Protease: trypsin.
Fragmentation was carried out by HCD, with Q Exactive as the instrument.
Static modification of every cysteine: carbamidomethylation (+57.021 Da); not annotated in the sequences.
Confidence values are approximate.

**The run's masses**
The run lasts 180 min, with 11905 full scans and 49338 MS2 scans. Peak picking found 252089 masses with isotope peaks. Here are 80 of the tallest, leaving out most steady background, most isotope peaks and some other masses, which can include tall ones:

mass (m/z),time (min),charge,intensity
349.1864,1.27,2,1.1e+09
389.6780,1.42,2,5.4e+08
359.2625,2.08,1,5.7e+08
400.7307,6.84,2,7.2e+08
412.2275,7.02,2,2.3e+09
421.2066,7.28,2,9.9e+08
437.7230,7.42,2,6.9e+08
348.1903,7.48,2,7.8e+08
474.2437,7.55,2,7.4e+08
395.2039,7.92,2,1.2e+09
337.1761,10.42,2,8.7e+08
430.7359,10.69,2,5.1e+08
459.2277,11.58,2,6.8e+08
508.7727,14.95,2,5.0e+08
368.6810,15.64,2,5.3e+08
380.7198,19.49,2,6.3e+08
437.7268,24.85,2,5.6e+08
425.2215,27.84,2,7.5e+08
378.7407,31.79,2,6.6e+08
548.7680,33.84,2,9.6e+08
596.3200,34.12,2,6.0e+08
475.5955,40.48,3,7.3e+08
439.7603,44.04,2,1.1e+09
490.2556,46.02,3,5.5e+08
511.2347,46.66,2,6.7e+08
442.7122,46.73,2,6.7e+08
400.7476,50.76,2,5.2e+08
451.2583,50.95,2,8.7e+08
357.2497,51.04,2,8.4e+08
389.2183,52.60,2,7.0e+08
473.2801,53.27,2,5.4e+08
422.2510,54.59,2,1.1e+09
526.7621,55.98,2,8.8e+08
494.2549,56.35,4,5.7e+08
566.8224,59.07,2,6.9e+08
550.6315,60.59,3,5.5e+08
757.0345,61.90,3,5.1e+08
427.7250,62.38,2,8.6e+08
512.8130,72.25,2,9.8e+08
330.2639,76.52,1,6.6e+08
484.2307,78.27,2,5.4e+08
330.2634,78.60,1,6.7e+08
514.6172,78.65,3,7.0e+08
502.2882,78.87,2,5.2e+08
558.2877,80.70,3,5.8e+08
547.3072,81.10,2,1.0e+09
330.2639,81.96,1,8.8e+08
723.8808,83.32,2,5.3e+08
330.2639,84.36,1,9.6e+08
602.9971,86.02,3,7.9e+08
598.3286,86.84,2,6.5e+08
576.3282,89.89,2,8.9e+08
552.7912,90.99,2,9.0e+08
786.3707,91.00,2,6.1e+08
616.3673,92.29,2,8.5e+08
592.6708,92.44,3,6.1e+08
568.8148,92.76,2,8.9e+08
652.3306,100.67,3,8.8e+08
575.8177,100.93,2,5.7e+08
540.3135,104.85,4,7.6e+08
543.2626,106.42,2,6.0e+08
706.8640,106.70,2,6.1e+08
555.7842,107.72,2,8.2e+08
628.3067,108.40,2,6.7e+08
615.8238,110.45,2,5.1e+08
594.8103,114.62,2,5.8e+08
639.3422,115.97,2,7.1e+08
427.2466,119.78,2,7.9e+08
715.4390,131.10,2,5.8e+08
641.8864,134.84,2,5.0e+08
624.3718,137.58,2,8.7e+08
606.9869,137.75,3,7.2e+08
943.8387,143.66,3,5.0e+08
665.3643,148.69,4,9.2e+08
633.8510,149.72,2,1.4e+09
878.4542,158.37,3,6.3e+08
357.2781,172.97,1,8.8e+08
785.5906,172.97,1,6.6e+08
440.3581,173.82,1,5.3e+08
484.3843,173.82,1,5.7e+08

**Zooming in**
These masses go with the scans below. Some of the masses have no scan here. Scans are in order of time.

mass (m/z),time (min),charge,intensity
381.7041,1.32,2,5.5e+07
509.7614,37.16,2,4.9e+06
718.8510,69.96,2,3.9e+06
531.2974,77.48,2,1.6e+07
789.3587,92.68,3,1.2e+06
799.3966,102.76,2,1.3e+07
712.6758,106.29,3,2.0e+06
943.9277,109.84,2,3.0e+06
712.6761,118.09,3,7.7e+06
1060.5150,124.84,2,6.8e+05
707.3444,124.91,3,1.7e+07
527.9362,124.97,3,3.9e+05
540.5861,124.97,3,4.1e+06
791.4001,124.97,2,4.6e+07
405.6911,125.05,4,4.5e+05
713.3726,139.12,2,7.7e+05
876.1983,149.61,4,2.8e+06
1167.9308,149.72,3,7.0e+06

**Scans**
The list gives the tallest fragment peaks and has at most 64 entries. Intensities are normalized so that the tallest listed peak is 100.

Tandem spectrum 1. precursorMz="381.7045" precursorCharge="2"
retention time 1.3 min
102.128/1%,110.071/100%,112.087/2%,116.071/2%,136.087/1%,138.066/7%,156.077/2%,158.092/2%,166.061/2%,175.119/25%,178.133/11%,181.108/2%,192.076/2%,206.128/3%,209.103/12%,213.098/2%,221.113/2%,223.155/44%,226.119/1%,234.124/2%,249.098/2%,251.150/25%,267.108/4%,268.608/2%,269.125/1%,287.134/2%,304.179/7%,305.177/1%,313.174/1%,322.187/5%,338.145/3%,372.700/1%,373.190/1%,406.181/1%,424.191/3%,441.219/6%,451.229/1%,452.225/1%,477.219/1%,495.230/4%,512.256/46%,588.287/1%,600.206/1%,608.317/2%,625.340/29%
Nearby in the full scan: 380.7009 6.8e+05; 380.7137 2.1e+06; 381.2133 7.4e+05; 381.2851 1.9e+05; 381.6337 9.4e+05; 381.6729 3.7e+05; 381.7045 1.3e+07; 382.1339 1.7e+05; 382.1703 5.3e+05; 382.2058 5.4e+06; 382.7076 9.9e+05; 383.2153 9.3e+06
Interpretation: unidentified

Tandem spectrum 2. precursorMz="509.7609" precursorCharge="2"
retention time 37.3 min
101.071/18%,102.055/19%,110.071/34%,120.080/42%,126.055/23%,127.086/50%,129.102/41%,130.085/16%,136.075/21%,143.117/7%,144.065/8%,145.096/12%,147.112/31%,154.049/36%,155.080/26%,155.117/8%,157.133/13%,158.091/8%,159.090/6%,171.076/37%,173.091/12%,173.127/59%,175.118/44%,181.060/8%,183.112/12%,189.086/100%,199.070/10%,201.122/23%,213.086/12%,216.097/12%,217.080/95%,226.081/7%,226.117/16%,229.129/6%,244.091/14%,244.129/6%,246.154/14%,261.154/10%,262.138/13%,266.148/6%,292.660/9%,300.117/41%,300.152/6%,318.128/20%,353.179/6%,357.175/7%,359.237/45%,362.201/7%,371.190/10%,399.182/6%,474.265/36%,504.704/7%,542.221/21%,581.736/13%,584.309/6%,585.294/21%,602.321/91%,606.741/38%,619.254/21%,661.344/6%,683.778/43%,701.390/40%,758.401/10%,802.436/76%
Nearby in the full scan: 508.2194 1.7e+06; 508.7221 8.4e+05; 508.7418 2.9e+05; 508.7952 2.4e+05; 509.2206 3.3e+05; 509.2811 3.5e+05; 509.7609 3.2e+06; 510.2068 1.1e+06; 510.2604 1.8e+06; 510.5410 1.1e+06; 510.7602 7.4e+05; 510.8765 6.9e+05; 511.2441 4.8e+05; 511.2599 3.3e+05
Interpretation: SETVQDLAR, 0.99
Fragment ions: 175.118 (y1), 246.154 (y2), 359.237 (y3), 474.265 (y4), 602.321 (y5), 701.390 (y6), 802.436 (y7), 217.080 (b2), 318.128 (b3), 158.091 (y1-NH3), 229.129 (y2-NH3), 584.309 (y5-H2O), 585.294 (y5-NH3), 292.660 (y5-H2O^2+), 199.070 (b2-H2O), 300.117 (b3-H2O), 399.182 (b4-H2O), 189.086 (a2), 173.127 (internal TV-CO), 183.112 (internal TV-H2O), 201.122 (internal TV), 216.097 (internal QD-CO), 244.091 (internal QD), 300.152 (internal DLA), 357.175 (internal QDL), 101.071 (imm Q), 102.055 (imm E)

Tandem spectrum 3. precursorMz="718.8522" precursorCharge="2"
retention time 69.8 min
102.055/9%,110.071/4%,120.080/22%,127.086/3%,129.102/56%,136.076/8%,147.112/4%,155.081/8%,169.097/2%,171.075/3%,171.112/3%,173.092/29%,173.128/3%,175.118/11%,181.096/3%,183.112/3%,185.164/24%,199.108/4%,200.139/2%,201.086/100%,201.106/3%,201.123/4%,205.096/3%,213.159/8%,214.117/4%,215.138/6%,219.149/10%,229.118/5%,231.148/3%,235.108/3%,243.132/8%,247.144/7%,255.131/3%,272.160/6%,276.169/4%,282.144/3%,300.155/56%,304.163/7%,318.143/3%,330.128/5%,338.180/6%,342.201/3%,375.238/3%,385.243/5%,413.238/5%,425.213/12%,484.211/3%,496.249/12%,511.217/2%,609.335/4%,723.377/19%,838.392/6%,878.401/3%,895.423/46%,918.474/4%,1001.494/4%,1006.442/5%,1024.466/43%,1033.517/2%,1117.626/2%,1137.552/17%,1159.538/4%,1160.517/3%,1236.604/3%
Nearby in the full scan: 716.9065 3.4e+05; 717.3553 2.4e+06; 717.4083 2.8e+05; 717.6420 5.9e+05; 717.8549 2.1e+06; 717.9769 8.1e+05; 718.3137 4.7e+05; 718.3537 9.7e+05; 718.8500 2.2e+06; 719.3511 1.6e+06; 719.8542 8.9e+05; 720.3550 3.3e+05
Interpretation: AEVIEGDNLASYR, 0.99
Fragment ions: 175.118 (y1), 338.180 (y2), 425.213 (y3), 496.249 (y4), 609.335 (y5), 723.377 (y6), 895.423 (y8), 1024.466 (y9), 1137.552 (y10), 201.086 (b2), 300.155 (b3), 413.238 (b4), 878.401 (y8-NH3), 282.144 (b3-H2O), 173.092 (a2), 272.160 (a3), 385.243 (a4), 185.164 (internal VI-CO), 201.123 (internal EV-CO), 213.159 (internal VI), 215.138 (internal IE-CO), 229.118 (internal EV), 243.132 (internal IE), 342.201 (internal EVI), 102.055 (imm E), 136.076 (imm Y)

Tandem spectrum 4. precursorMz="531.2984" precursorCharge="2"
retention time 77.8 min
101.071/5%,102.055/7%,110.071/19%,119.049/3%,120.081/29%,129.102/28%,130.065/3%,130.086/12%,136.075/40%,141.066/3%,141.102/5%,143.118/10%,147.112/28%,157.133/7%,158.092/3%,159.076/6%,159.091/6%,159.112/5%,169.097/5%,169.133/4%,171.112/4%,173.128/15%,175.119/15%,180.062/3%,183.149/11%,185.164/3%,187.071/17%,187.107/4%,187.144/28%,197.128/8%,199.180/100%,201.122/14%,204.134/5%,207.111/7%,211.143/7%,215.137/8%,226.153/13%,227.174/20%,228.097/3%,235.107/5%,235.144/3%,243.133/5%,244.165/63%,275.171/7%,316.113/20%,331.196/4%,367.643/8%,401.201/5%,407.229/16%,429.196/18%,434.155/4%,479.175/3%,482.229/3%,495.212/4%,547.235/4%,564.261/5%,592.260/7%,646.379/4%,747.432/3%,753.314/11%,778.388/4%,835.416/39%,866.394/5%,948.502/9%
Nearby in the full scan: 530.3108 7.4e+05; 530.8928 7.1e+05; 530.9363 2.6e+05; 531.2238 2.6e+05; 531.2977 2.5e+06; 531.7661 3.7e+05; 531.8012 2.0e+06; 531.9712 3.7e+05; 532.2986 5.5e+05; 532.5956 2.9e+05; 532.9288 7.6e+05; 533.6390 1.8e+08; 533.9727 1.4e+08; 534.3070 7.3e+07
Interpretation: LLGEELYPK, 0.99
Fragment ions: 147.112 (y1), 244.165 (y2), 407.229 (y3), 778.388 (y6), 835.416 (y7), 948.502 (y8), 227.174 (b2), 129.102 (y1-H2O), 130.086 (y1-NH3), 226.153 (y2-H2O), 199.180 (a2), 143.118 (internal LG-CO), 159.076 (internal GE-CO), 171.112 (internal LG), 187.071 (internal GE), 215.137 (internal EL-CO), 243.133 (internal EL), 316.113 (internal GEE), 429.196 (internal LGEE), 102.055 (imm E), 136.075 (imm Y)

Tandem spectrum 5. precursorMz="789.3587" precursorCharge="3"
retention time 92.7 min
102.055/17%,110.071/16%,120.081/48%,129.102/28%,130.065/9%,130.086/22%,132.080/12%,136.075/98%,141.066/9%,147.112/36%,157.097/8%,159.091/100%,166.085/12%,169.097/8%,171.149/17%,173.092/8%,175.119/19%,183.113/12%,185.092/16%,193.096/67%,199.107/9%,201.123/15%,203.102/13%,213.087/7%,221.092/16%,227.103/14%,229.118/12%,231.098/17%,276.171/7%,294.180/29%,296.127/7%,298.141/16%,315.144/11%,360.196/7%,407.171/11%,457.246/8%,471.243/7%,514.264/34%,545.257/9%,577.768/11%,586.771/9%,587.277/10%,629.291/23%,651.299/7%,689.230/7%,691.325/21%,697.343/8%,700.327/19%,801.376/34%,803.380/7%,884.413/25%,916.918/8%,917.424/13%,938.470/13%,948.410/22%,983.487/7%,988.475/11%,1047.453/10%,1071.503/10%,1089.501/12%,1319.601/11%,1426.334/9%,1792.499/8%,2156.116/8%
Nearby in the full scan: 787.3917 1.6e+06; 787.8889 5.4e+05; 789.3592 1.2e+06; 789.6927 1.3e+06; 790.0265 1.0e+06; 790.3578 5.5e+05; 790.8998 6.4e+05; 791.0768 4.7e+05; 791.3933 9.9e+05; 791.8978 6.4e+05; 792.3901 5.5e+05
Interpretation: GYWQRPEATTEVM(+15.99)TADGYFK, 0.99
Fragment ions: 147.112 (y1), 294.180 (y2), 457.246 (y3), 514.264 (y4), 629.291 (y5), 315.144 (y5^2+), 700.327 (y6), 801.376 (y7), 948.410 (y8), 221.092 (b2), 407.171 (b3), 691.325 (b5), 917.424 (b7), 1089.501 (b9), 545.257 (b9^2+), 1319.601 (b11), 129.102 (y1-H2O), 130.086 (y1-NH3), 276.171 (y2-H2O), 884.413 (y8-CH4SO), 983.487 (y9-CH4SO), 1071.503 (b9-H2O), 586.771 (b10-H2O^2+), 651.299 (b11-H2O^2+), 193.096 (a2), 173.092 (internal AT), 185.092 (internal TT-H2O), 199.107 (internal PE-CO), 201.123 (internal EV-CO), 203.102 (internal TT), 213.087 (internal TE-H2O), 227.103 (internal PE), 229.118 (internal EV), 231.098 (internal TE), 298.141 (internal PEA), 471.243 (internal WQR), 102.055 (imm E), 120.081 (imm F), 136.075 (imm Y), 159.091 (imm W), 587.277 (b10-H2O^2+ M+1)

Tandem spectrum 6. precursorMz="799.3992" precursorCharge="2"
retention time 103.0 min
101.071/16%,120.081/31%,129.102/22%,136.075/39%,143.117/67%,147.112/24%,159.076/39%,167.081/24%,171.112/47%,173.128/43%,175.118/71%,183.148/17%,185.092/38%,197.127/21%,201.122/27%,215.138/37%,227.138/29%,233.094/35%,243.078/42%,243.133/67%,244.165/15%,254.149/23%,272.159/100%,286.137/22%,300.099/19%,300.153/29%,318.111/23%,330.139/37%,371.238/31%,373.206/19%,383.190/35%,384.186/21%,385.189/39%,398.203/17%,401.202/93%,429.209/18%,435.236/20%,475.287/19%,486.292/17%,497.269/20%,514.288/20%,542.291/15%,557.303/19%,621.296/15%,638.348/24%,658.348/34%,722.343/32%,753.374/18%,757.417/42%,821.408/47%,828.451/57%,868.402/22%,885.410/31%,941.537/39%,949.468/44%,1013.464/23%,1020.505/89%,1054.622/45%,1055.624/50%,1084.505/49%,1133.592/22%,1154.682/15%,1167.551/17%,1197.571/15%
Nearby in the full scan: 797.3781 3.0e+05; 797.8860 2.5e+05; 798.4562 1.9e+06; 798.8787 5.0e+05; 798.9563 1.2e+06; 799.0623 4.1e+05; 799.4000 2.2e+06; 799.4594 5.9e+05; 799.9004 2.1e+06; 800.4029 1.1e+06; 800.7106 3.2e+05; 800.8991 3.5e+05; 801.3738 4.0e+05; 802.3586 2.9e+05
Interpretation: TGLEIAQYTADIM(+15.99)R, 0.99
Fragment ions: 175.118 (y1), 435.236 (y3), 621.296 (y5), 722.343 (y6), 885.410 (y7), 1013.464 (y8), 1084.505 (y9), 1197.571 (y10), 159.076 (b2), 272.159 (b3), 401.202 (b4), 514.288 (b5), 371.238 (y3-CH4SO), 557.303 (y5-CH4SO), 658.348 (y6-CH4SO), 821.408 (y7-CH4SO), 949.468 (y8-CH4SO), 1020.505 (y9-CH4SO), 1133.592 (y10-CH4SO), 254.149 (b3-H2O), 383.190 (b4-H2O), 244.165 (a3), 373.206 (a4), 486.292 (a5), 300.153 (internal GLE), 101.071 (imm Q), 136.075 (imm Y)

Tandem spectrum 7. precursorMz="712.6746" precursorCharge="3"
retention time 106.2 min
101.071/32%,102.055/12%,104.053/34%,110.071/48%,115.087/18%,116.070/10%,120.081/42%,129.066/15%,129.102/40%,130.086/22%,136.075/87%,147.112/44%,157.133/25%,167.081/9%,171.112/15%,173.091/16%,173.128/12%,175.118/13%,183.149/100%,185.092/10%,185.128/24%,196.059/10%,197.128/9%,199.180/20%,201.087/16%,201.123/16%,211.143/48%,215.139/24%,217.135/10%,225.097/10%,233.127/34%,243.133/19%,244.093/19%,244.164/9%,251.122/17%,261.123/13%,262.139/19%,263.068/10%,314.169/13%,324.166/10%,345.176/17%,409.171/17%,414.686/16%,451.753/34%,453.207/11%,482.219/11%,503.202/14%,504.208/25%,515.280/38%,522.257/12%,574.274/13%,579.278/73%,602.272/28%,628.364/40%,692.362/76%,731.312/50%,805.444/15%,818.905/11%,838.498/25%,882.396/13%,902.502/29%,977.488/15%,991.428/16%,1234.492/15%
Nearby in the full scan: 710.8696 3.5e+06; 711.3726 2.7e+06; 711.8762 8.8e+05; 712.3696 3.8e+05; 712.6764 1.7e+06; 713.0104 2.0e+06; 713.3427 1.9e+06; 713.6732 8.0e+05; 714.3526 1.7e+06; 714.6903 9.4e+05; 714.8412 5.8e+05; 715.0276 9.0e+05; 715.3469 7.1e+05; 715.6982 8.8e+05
Interpretation: MFSHVEPYAGDPILGLM(+15.99)DK, 0.99
Fragment ions: 147.112 (y1), 262.139 (y2), 409.171 (y3), 522.257 (y4), 579.278 (y5), 692.362 (y6), 805.444 (y7), 902.502 (y8), 451.753 (y8^2+), 503.202 (b4), 602.272 (b5), 731.312 (b6), 414.686 (b7^2+), 991.428 (b8), 129.102 (y1-H2O), 130.086 (y1-NH3), 345.176 (y3-CH4SO), 515.280 (y5-CH4SO), 628.364 (y6-CH4SO), 838.498 (y8-CH4SO), 251.122 (a2), 574.274 (a5), 101.071 (internal AG-CO), 129.066 (internal AG), 171.112 (internal LG), 183.149 (internal PI-CO), 211.143 (internal PI), 225.097 (internal SH), 233.127 (internal PY-CO), 244.093 (internal AGD), 261.123 (internal PY), 263.068 (internal M(+15.99)D), 324.166 (internal SHV), 453.207 (internal SHVE), 504.208 (internal PYAGD), 102.055 (imm E), 104.053 (imm M), 110.071 (imm H), 120.081 (imm F), 136.075 (imm Y)

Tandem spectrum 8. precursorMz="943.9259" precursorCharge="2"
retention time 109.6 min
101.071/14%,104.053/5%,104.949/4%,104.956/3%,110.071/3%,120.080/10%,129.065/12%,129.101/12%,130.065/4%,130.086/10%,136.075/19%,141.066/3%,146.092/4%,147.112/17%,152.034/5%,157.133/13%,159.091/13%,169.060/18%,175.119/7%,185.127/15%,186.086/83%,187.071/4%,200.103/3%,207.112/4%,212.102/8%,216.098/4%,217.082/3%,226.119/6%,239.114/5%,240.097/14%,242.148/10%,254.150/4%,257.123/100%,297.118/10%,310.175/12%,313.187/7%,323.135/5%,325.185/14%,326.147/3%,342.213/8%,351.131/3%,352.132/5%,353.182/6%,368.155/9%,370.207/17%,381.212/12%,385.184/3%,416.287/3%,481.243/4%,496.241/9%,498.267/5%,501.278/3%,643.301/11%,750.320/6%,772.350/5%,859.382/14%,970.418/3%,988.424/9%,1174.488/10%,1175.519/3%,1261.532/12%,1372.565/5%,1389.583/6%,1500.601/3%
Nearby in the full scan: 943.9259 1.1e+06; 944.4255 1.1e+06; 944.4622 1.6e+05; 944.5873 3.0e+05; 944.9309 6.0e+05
Interpretation: GQALQQSWESEFDAYK, 0.99
Fragment ions: 147.112 (y1), 310.175 (y2), 381.212 (y3), 496.241 (y4), 643.301 (y5), 772.350 (y6), 859.382 (y7), 988.424 (y8), 1174.488 (y9), 1261.532 (y10), 1389.583 (y11), 186.086 (b2), 257.123 (b3), 370.207 (b4), 498.267 (b5), 129.101 (y1-H2O), 130.086 (y1-NH3), 970.418 (y8-H2O), 1372.565 (y11-NH3), 750.320 (y12-H2O^2+), 169.060 (b2-NH3), 239.114 (b3-H2O), 240.097 (b3-NH3), 353.182 (b4-NH3), 481.243 (b5-NH3), 342.213 (a4), 157.133 (internal AL-CO), 185.127 (internal AL), 187.071 (internal DA), 200.103 (internal QA), 216.098 (internal QS), 217.082 (internal ES), 242.148 (internal LQ), 313.187 (internal QAL), 101.071 (imm Q), 120.080 (imm F), 136.075 (imm Y), 159.091 (imm W)

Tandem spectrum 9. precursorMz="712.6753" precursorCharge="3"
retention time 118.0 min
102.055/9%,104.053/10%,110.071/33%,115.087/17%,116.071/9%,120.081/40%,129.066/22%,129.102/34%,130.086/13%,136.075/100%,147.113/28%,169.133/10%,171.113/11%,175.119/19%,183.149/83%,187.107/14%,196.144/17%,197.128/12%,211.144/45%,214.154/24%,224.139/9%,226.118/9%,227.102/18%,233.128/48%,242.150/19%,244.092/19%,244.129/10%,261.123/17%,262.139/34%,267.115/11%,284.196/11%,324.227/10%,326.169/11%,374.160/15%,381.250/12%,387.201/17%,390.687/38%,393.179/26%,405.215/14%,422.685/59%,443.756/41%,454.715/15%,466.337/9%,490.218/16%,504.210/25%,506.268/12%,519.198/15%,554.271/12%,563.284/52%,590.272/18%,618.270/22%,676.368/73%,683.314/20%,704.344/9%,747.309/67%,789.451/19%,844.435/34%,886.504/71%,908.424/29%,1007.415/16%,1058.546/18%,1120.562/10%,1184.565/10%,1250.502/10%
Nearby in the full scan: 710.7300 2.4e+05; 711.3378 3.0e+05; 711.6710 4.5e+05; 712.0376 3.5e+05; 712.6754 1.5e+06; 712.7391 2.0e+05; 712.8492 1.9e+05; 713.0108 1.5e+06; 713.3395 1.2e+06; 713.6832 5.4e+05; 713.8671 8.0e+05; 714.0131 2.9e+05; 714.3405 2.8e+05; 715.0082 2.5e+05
Interpretation: M(+15.99)FSHVEPYAGDPILGLMDK, 0.99
Fragment ions: 147.113 (y1), 262.139 (y2), 393.179 (y3), 506.268 (y4), 563.284 (y5), 676.368 (y6), 789.451 (y7), 886.504 (y8), 443.756 (y8^2+), 1058.546 (y10), 519.198 (b4), 618.270 (b5), 747.309 (b6), 374.160 (b6^2+), 422.685 (b7^2+), 1007.415 (b8), 504.210 (b8^2+), 1250.502 (b11), 129.102 (y1-H2O), 130.086 (y1-NH3), 244.129 (y2-H2O), 554.271 (b5-CH4SO), 683.314 (b6-CH4SO), 267.115 (a2), 590.272 (a5), 129.066 (internal AG), 171.113 (internal LG), 183.149 (internal PI-CO), 211.144 (internal PI), 227.102 (internal EP), 233.128 (internal PY-CO), 244.092 (internal AGD), 261.123 (internal PY), 284.196 (internal ILG), 324.227 (internal PIL), 326.169 (internal VEP), 381.250 (internal PILG), 102.055 (imm E), 104.053 (imm M), 110.071 (imm H), 120.081 (imm F), 136.075 (imm Y)

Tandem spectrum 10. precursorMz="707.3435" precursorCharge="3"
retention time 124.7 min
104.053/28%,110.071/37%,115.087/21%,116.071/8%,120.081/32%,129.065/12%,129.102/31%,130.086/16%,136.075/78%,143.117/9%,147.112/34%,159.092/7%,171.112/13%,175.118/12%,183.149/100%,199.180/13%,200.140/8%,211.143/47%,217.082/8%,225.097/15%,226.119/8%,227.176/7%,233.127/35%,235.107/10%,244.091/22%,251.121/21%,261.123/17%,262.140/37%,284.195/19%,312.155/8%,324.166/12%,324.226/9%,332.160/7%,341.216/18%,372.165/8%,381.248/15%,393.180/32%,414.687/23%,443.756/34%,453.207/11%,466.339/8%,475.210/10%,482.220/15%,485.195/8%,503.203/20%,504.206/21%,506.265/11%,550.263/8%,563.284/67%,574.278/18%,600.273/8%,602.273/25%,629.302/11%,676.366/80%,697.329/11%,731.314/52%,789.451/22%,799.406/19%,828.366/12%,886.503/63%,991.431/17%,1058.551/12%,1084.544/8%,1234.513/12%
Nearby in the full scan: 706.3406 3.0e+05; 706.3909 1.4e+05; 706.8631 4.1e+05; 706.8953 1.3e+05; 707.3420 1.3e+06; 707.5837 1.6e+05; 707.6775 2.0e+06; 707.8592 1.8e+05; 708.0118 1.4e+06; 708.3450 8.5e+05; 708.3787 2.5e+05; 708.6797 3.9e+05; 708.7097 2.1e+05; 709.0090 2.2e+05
Compared with scan 7, the neutral mass is about 15.99 Da lighter. The peaks in common include scan 7's b4, b5, b6, b7^2+, b8, y1 and y2. Moved by the same mass: that scan's y3 to 393.180, y4 to 506.265, y5 to 563.284, y6 to 676.366, y7 to 789.451.
Interpretation: MFSHVEPYAGDPILGLMDK, 0.99
Fragment ions: 147.112 (y1), 262.140 (y2), 393.180 (y3), 506.265 (y4), 563.284 (y5), 676.366 (y6), 789.451 (y7), 886.503 (y8), 443.756 (y8^2+), 1058.551 (y10), 503.203 (b4), 602.273 (b5), 731.314 (b6), 828.366 (b7), 414.687 (b7^2+), 991.431 (b8), 1234.513 (b11), 129.102 (y1-H2O), 130.086 (y1-NH3), 485.195 (b4-H2O), 251.121 (a2), 475.210 (a4), 574.278 (a5), 129.065 (internal AG), 143.117 (internal LG-CO), 171.112 (internal LG), 183.149 (internal PI-CO), 199.180 (internal IL-CO), 211.143 (internal PI), 225.097 (internal SH), 227.176 (internal IL), 233.127 (internal PY-CO), 235.107 (internal FS), 244.091 (internal AGD), 261.123 (internal PY), 284.195 (internal ILG), 324.166 (internal SHV), 324.226 (internal PIL), 332.160 (internal PYA), 372.165 (internal FSH), 381.248 (internal PILG), 453.207 (internal SHVE), 504.206 (internal PYAGD), 104.053 (imm M), 110.071 (imm H), 120.081 (imm F), 136.075 (imm Y)

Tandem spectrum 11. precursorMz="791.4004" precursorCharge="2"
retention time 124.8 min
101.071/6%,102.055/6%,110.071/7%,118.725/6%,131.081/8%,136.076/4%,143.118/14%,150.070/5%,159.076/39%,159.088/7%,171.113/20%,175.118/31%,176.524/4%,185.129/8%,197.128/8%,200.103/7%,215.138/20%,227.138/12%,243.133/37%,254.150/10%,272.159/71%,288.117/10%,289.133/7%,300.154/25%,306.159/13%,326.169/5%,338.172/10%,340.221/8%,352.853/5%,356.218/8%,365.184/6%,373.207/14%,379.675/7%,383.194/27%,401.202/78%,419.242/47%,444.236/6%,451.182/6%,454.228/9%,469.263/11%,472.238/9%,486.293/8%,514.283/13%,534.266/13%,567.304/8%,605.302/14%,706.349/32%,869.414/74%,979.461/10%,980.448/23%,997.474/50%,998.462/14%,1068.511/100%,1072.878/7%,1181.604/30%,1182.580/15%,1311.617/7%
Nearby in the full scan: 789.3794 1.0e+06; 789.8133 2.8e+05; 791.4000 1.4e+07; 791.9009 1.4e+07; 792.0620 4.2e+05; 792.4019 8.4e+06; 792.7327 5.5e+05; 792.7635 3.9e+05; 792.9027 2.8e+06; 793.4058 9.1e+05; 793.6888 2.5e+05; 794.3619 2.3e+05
Against scan 6, this peptide measures about 16.00 Da lighter. Recurring here: scan 6's b2, b3, b4, b5 and y1. Shifted by that mass: scan 6's y3 to 419.242, y5 to 605.302, y6 to 706.349, y7 to 869.414, y8 to 997.474.
Interpretation: TGLEIAQYTADIMR, 0.99
Fragment ions: 175.118 (y1), 306.159 (y2), 419.242 (y3), 534.266 (y4), 605.302 (y5), 706.349 (y6), 869.414 (y7), 997.474 (y8), 1068.511 (y9), 1181.604 (y10), 159.076 (b2), 272.159 (b3), 401.202 (b4), 514.283 (b5), 289.133 (y2-NH3), 979.461 (y8-H2O), 980.448 (y8-NH3), 254.150 (b3-H2O), 383.194 (b4-H2O), 131.081 (a2), 373.207 (a4), 486.293 (a5), 143.118 (internal GL-CO), 171.113 (internal GL), 185.129 (internal IA), 200.103 (internal AQ), 215.138 (internal LE-CO), 243.133 (internal LE), 288.117 (internal TAD), 300.154 (internal GLE), 356.218 (internal LEI), 451.182 (internal YTAD), 101.071 (imm Q), 102.055 (imm E), 136.076 (imm Y)

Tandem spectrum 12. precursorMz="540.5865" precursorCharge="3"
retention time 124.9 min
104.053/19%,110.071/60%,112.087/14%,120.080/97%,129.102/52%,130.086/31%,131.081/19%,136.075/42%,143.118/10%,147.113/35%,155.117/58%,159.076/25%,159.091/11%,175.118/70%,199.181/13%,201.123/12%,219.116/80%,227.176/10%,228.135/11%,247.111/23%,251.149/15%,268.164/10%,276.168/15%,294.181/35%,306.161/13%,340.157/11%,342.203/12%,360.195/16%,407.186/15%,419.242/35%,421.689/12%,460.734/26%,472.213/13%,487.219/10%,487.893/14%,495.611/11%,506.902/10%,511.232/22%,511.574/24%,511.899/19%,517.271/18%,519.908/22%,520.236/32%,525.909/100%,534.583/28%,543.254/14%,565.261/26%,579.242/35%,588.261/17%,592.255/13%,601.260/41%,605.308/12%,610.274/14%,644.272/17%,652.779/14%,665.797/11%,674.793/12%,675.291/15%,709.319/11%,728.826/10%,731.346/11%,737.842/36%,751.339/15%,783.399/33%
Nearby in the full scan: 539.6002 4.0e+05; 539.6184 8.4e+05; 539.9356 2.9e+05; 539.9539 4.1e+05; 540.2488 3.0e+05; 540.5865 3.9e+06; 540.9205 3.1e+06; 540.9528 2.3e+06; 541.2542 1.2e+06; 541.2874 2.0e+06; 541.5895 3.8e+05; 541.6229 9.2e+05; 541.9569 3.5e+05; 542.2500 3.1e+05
Against scan 11, the neutral mass is about 37.95 Da heavier. Recurring here: that scan's b2, y1, y2, y3 and y5.
Interpretation: TGLEIAQYTADIMR + a potassium ion in place of a proton (+37.956 Da) (site open), 0.90
Fragment ions: 175.118 (y1), 306.161 (y2), 419.242 (y3), 605.308 (y5), 674.793 (y11^2+), 731.346 (y12^2+), 506.902 (y13^3+), 159.076 (b2), 751.339 (b7), 665.797 (y11-H2O^2+), 131.081 (a2), 534.583 (precursor-H2O^3+), 104.053 (imm M), 112.087 (imm R-NH3), 136.075 (imm Y), 675.291 (y11^2+ M+1)

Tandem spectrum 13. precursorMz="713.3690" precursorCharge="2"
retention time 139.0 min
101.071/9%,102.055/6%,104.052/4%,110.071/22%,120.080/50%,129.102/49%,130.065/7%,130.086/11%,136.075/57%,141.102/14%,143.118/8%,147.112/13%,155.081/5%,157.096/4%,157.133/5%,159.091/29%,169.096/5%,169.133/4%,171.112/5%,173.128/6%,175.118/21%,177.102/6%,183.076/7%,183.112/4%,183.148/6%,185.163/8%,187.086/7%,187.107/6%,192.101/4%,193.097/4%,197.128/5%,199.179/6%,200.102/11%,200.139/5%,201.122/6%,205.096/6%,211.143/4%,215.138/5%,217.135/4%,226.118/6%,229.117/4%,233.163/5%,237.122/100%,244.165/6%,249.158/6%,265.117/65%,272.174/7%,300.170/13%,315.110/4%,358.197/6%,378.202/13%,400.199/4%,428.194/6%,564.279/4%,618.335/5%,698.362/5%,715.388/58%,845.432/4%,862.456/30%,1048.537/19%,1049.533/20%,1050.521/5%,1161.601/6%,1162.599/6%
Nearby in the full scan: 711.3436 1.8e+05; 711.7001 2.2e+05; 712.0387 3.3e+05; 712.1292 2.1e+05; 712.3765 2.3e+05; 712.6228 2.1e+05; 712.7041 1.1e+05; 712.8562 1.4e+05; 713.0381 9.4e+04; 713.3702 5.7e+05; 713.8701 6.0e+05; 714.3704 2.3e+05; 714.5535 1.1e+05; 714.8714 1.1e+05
Interpretation: TYLWFPCGIIR, 0.99
Fragment ions: 175.118 (y1), 618.335 (y5), 715.388 (y6), 358.197 (y6^2+), 862.456 (y7), 1048.537 (y8), 265.117 (b2), 378.202 (b3), 564.279 (b4), 698.362 (y6-NH3), 845.432 (y7-NH3), 237.122 (a2), 143.118 (internal GI-CO), 171.112 (internal GI), 272.174 (internal LW-CO), 300.170 (internal LW), 315.110 (internal PCG), 428.194 (internal PCGI), 120.080 (imm F), 136.075 (imm Y), 159.091 (imm W), 1049.533 (y8 M+1)

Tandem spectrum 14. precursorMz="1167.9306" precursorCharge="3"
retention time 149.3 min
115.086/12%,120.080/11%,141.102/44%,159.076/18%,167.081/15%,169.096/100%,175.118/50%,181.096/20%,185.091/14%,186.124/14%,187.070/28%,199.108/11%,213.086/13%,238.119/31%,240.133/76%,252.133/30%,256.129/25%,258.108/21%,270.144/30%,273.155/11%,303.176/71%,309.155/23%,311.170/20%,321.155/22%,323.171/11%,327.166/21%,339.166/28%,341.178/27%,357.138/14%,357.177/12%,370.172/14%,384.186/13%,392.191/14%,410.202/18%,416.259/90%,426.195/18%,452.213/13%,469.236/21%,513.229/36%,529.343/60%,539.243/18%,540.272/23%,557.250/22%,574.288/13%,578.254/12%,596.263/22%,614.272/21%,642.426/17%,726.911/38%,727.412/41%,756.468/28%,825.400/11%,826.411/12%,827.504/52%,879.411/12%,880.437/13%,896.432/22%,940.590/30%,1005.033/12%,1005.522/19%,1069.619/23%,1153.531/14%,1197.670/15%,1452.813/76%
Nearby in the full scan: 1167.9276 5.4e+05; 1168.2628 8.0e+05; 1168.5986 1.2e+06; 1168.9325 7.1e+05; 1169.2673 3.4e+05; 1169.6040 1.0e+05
Interpretation: DAAPASTPASNVAPTAAPAASTEPSAQEIANLLIQR, 0.90
Fragment ions: 175.118 (y1), 303.176 (y2), 416.259 (y3), 529.343 (y4), 642.426 (y5), 756.468 (y6), 827.504 (y7), 940.590 (y8), 1452.813 (y13), 726.911 (y13^2+), 1005.033 (y19^2+), 187.070 (b2), 258.108 (b3), 426.195 (b5), 513.229 (b6), 614.272 (b7), 1153.531 (b13), 596.263 (b7-H2O), 159.076 (a2), 141.102 (internal AP-CO), 167.081 (internal PS-H2O), 169.096 (internal AP), 181.096 (internal TP-H2O), 185.091 (internal PS), 199.108 (internal TP), 238.119 (internal PAS-H2O), 240.133 (internal AAP), 252.133 (internal TPA-H2O), 256.129 (internal PAS), 270.144 (internal TPA), 311.170 (internal AAPA), 327.166 (internal APAS), 341.178 (internal APTA), 357.177 (internal PAST), 370.172 (internal PASN), 384.186 (internal PSAQ), 469.236 (internal PASNV), 540.272 (internal PASNVA), 557.250 (internal PAASTE), 727.412 (y13^2+ M+1)

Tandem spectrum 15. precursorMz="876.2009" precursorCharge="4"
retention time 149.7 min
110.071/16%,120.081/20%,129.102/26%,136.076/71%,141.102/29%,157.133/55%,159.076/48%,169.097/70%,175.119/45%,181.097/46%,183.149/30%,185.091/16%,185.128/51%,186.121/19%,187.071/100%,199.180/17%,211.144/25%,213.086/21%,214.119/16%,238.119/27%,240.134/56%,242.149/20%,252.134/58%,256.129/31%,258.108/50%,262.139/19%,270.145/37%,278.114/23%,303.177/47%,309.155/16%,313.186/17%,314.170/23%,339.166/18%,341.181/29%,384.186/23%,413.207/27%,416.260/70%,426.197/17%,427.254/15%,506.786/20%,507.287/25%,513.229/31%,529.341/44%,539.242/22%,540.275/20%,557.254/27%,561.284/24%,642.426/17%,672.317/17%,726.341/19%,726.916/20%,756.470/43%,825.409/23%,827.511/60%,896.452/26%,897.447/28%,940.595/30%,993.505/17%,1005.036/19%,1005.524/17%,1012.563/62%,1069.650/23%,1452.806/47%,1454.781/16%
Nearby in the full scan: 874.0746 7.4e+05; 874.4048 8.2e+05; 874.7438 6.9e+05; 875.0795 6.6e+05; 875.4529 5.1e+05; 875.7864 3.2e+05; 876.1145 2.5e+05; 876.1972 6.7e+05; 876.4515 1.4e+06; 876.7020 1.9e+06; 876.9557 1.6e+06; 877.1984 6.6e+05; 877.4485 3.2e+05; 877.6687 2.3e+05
The same neutral mass as scan 14, at another charge and at about the same time. The peaks in common include scan 14's y4, y5, y6, y7, y8, y13, y13^2+ and y19^2+.
Interpretation: DAAPASTPASNVAPTAAPAASTEPSAQEIANLLIQR, 0.90
Fragment ions: 175.119 (y1), 303.177 (y2), 416.260 (y3), 529.341 (y4), 642.426 (y5), 756.470 (y6), 827.511 (y7), 940.595 (y8), 1452.806 (y13), 726.916 (y13^2+), 1005.036 (y19^2+), 187.071 (b2), 258.108 (b3), 426.197 (b5), 513.229 (b6), 159.076 (a2), 238.119 (internal PAS-H2O), 240.134 (internal AAP), 252.134 (internal TPA-H2O), 256.129 (internal PAS), 270.145 (internal TPA), 341.181 (internal APTA), 384.186 (internal PSAQ), 540.275 (internal PASNVA), 557.254 (internal PAASTE)
Likely also present: AIELLGHMQGGYNVEPLIQALDDK, charge 3, m/z 875.45; its peaks: 185.128 (b2), 262.139 (y2), 314.170 (b3), 427.254 (b4), 561.284 (y5), 1012.563 (y9)

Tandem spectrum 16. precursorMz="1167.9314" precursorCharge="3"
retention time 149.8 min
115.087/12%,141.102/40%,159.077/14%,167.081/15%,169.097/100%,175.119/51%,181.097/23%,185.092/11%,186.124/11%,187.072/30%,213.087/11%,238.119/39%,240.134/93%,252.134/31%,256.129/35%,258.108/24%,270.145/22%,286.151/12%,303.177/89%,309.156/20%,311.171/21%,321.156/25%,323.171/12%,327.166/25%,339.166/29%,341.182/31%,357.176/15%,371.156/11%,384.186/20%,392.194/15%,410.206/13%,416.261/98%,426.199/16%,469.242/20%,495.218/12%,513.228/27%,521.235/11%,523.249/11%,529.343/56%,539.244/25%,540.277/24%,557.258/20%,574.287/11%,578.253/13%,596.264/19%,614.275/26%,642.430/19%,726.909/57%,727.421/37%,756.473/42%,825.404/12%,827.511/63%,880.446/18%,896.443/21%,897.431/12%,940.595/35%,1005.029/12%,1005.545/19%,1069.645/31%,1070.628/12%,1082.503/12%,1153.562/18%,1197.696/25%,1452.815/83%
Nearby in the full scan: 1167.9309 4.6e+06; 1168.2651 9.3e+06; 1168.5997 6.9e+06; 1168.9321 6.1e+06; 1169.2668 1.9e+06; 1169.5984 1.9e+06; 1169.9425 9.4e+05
The same neutral mass as scan 15, in a different charge state and at about the same time. The peaks in common include scan 15's y4, y5, y6, y7, y8, y13, y13^2+ and y19^2+.
Interpretation: DAAPASTPASNVAPTAAPAASTEPSAQEIANLLIQR, 0.99
Fragment ions: 175.119 (y1), 303.177 (y2), 416.261 (y3), 529.343 (y4), 642.430 (y5), 756.473 (y6), 827.511 (y7), 940.595 (y8), 1069.645 (y9), 1197.696 (y10), 1452.815 (y13), 726.909 (y13^2+), 1005.029 (y19^2+), 187.072 (b2), 258.108 (b3), 426.199 (b5), 513.228 (b6), 614.275 (b7), 1082.503 (b12), 286.151 (y2-NH3), 495.218 (b6-H2O), 596.264 (b7-H2O), 159.077 (a2), 141.102 (internal AP-CO), 167.081 (internal PS-H2O), 169.097 (internal AP), 185.092 (internal PS), 238.119 (internal PAS-H2O), 240.134 (internal AAP), 252.134 (internal TPA-H2O), 256.129 (internal PAS), 270.145 (internal TPA), 311.171 (internal AAPA), 327.166 (internal APAS), 341.182 (internal APTA), 357.176 (internal PAST), 384.186 (internal PSAQ), 469.242 (internal PASNV), 540.277 (internal PASNVA), 557.258 (internal PAASTE)

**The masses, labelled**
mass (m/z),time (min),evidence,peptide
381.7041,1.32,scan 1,unknown
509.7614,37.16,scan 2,SETVQDLAR
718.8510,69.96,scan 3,AEVIEGDNLASYR
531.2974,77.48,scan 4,LLGEELYPK
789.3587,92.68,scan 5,GYWQRPEATTEVM(+15.99)TADGYFK
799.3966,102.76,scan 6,TGLEIAQYTADIM(+15.99)R
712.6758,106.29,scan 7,MFSHVEPYAGDPILGLM(+15.99)DK
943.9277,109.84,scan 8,GQALQQSWESEFDAYK
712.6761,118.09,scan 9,M(+15.99)FSHVEPYAGDPILGLMDK
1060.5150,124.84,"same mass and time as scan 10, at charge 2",MFSHVEPYAGDPILGLMDK
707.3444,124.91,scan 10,MFSHVEPYAGDPILGLMDK
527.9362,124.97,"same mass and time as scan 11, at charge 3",TGLEIAQYTADIMR
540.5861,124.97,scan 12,TGLEIAQYTADIMR + a potassium ion in place of a proton (+37.956 Da) (site open)
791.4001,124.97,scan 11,TGLEIAQYTADIMR
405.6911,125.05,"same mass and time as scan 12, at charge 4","TGLEIAQYTADIMR, carrying a potassium ion in place of a proton (+37.956 Da) at an undetermined site"
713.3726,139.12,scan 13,TYLWFPCGIIR
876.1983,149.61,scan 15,DAAPASTPASNVAPTAAPAASTEPSAQEIANLLIQR
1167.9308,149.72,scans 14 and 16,DAAPASTPASNVAPTAAPAASTEPSAQEIANLLIQR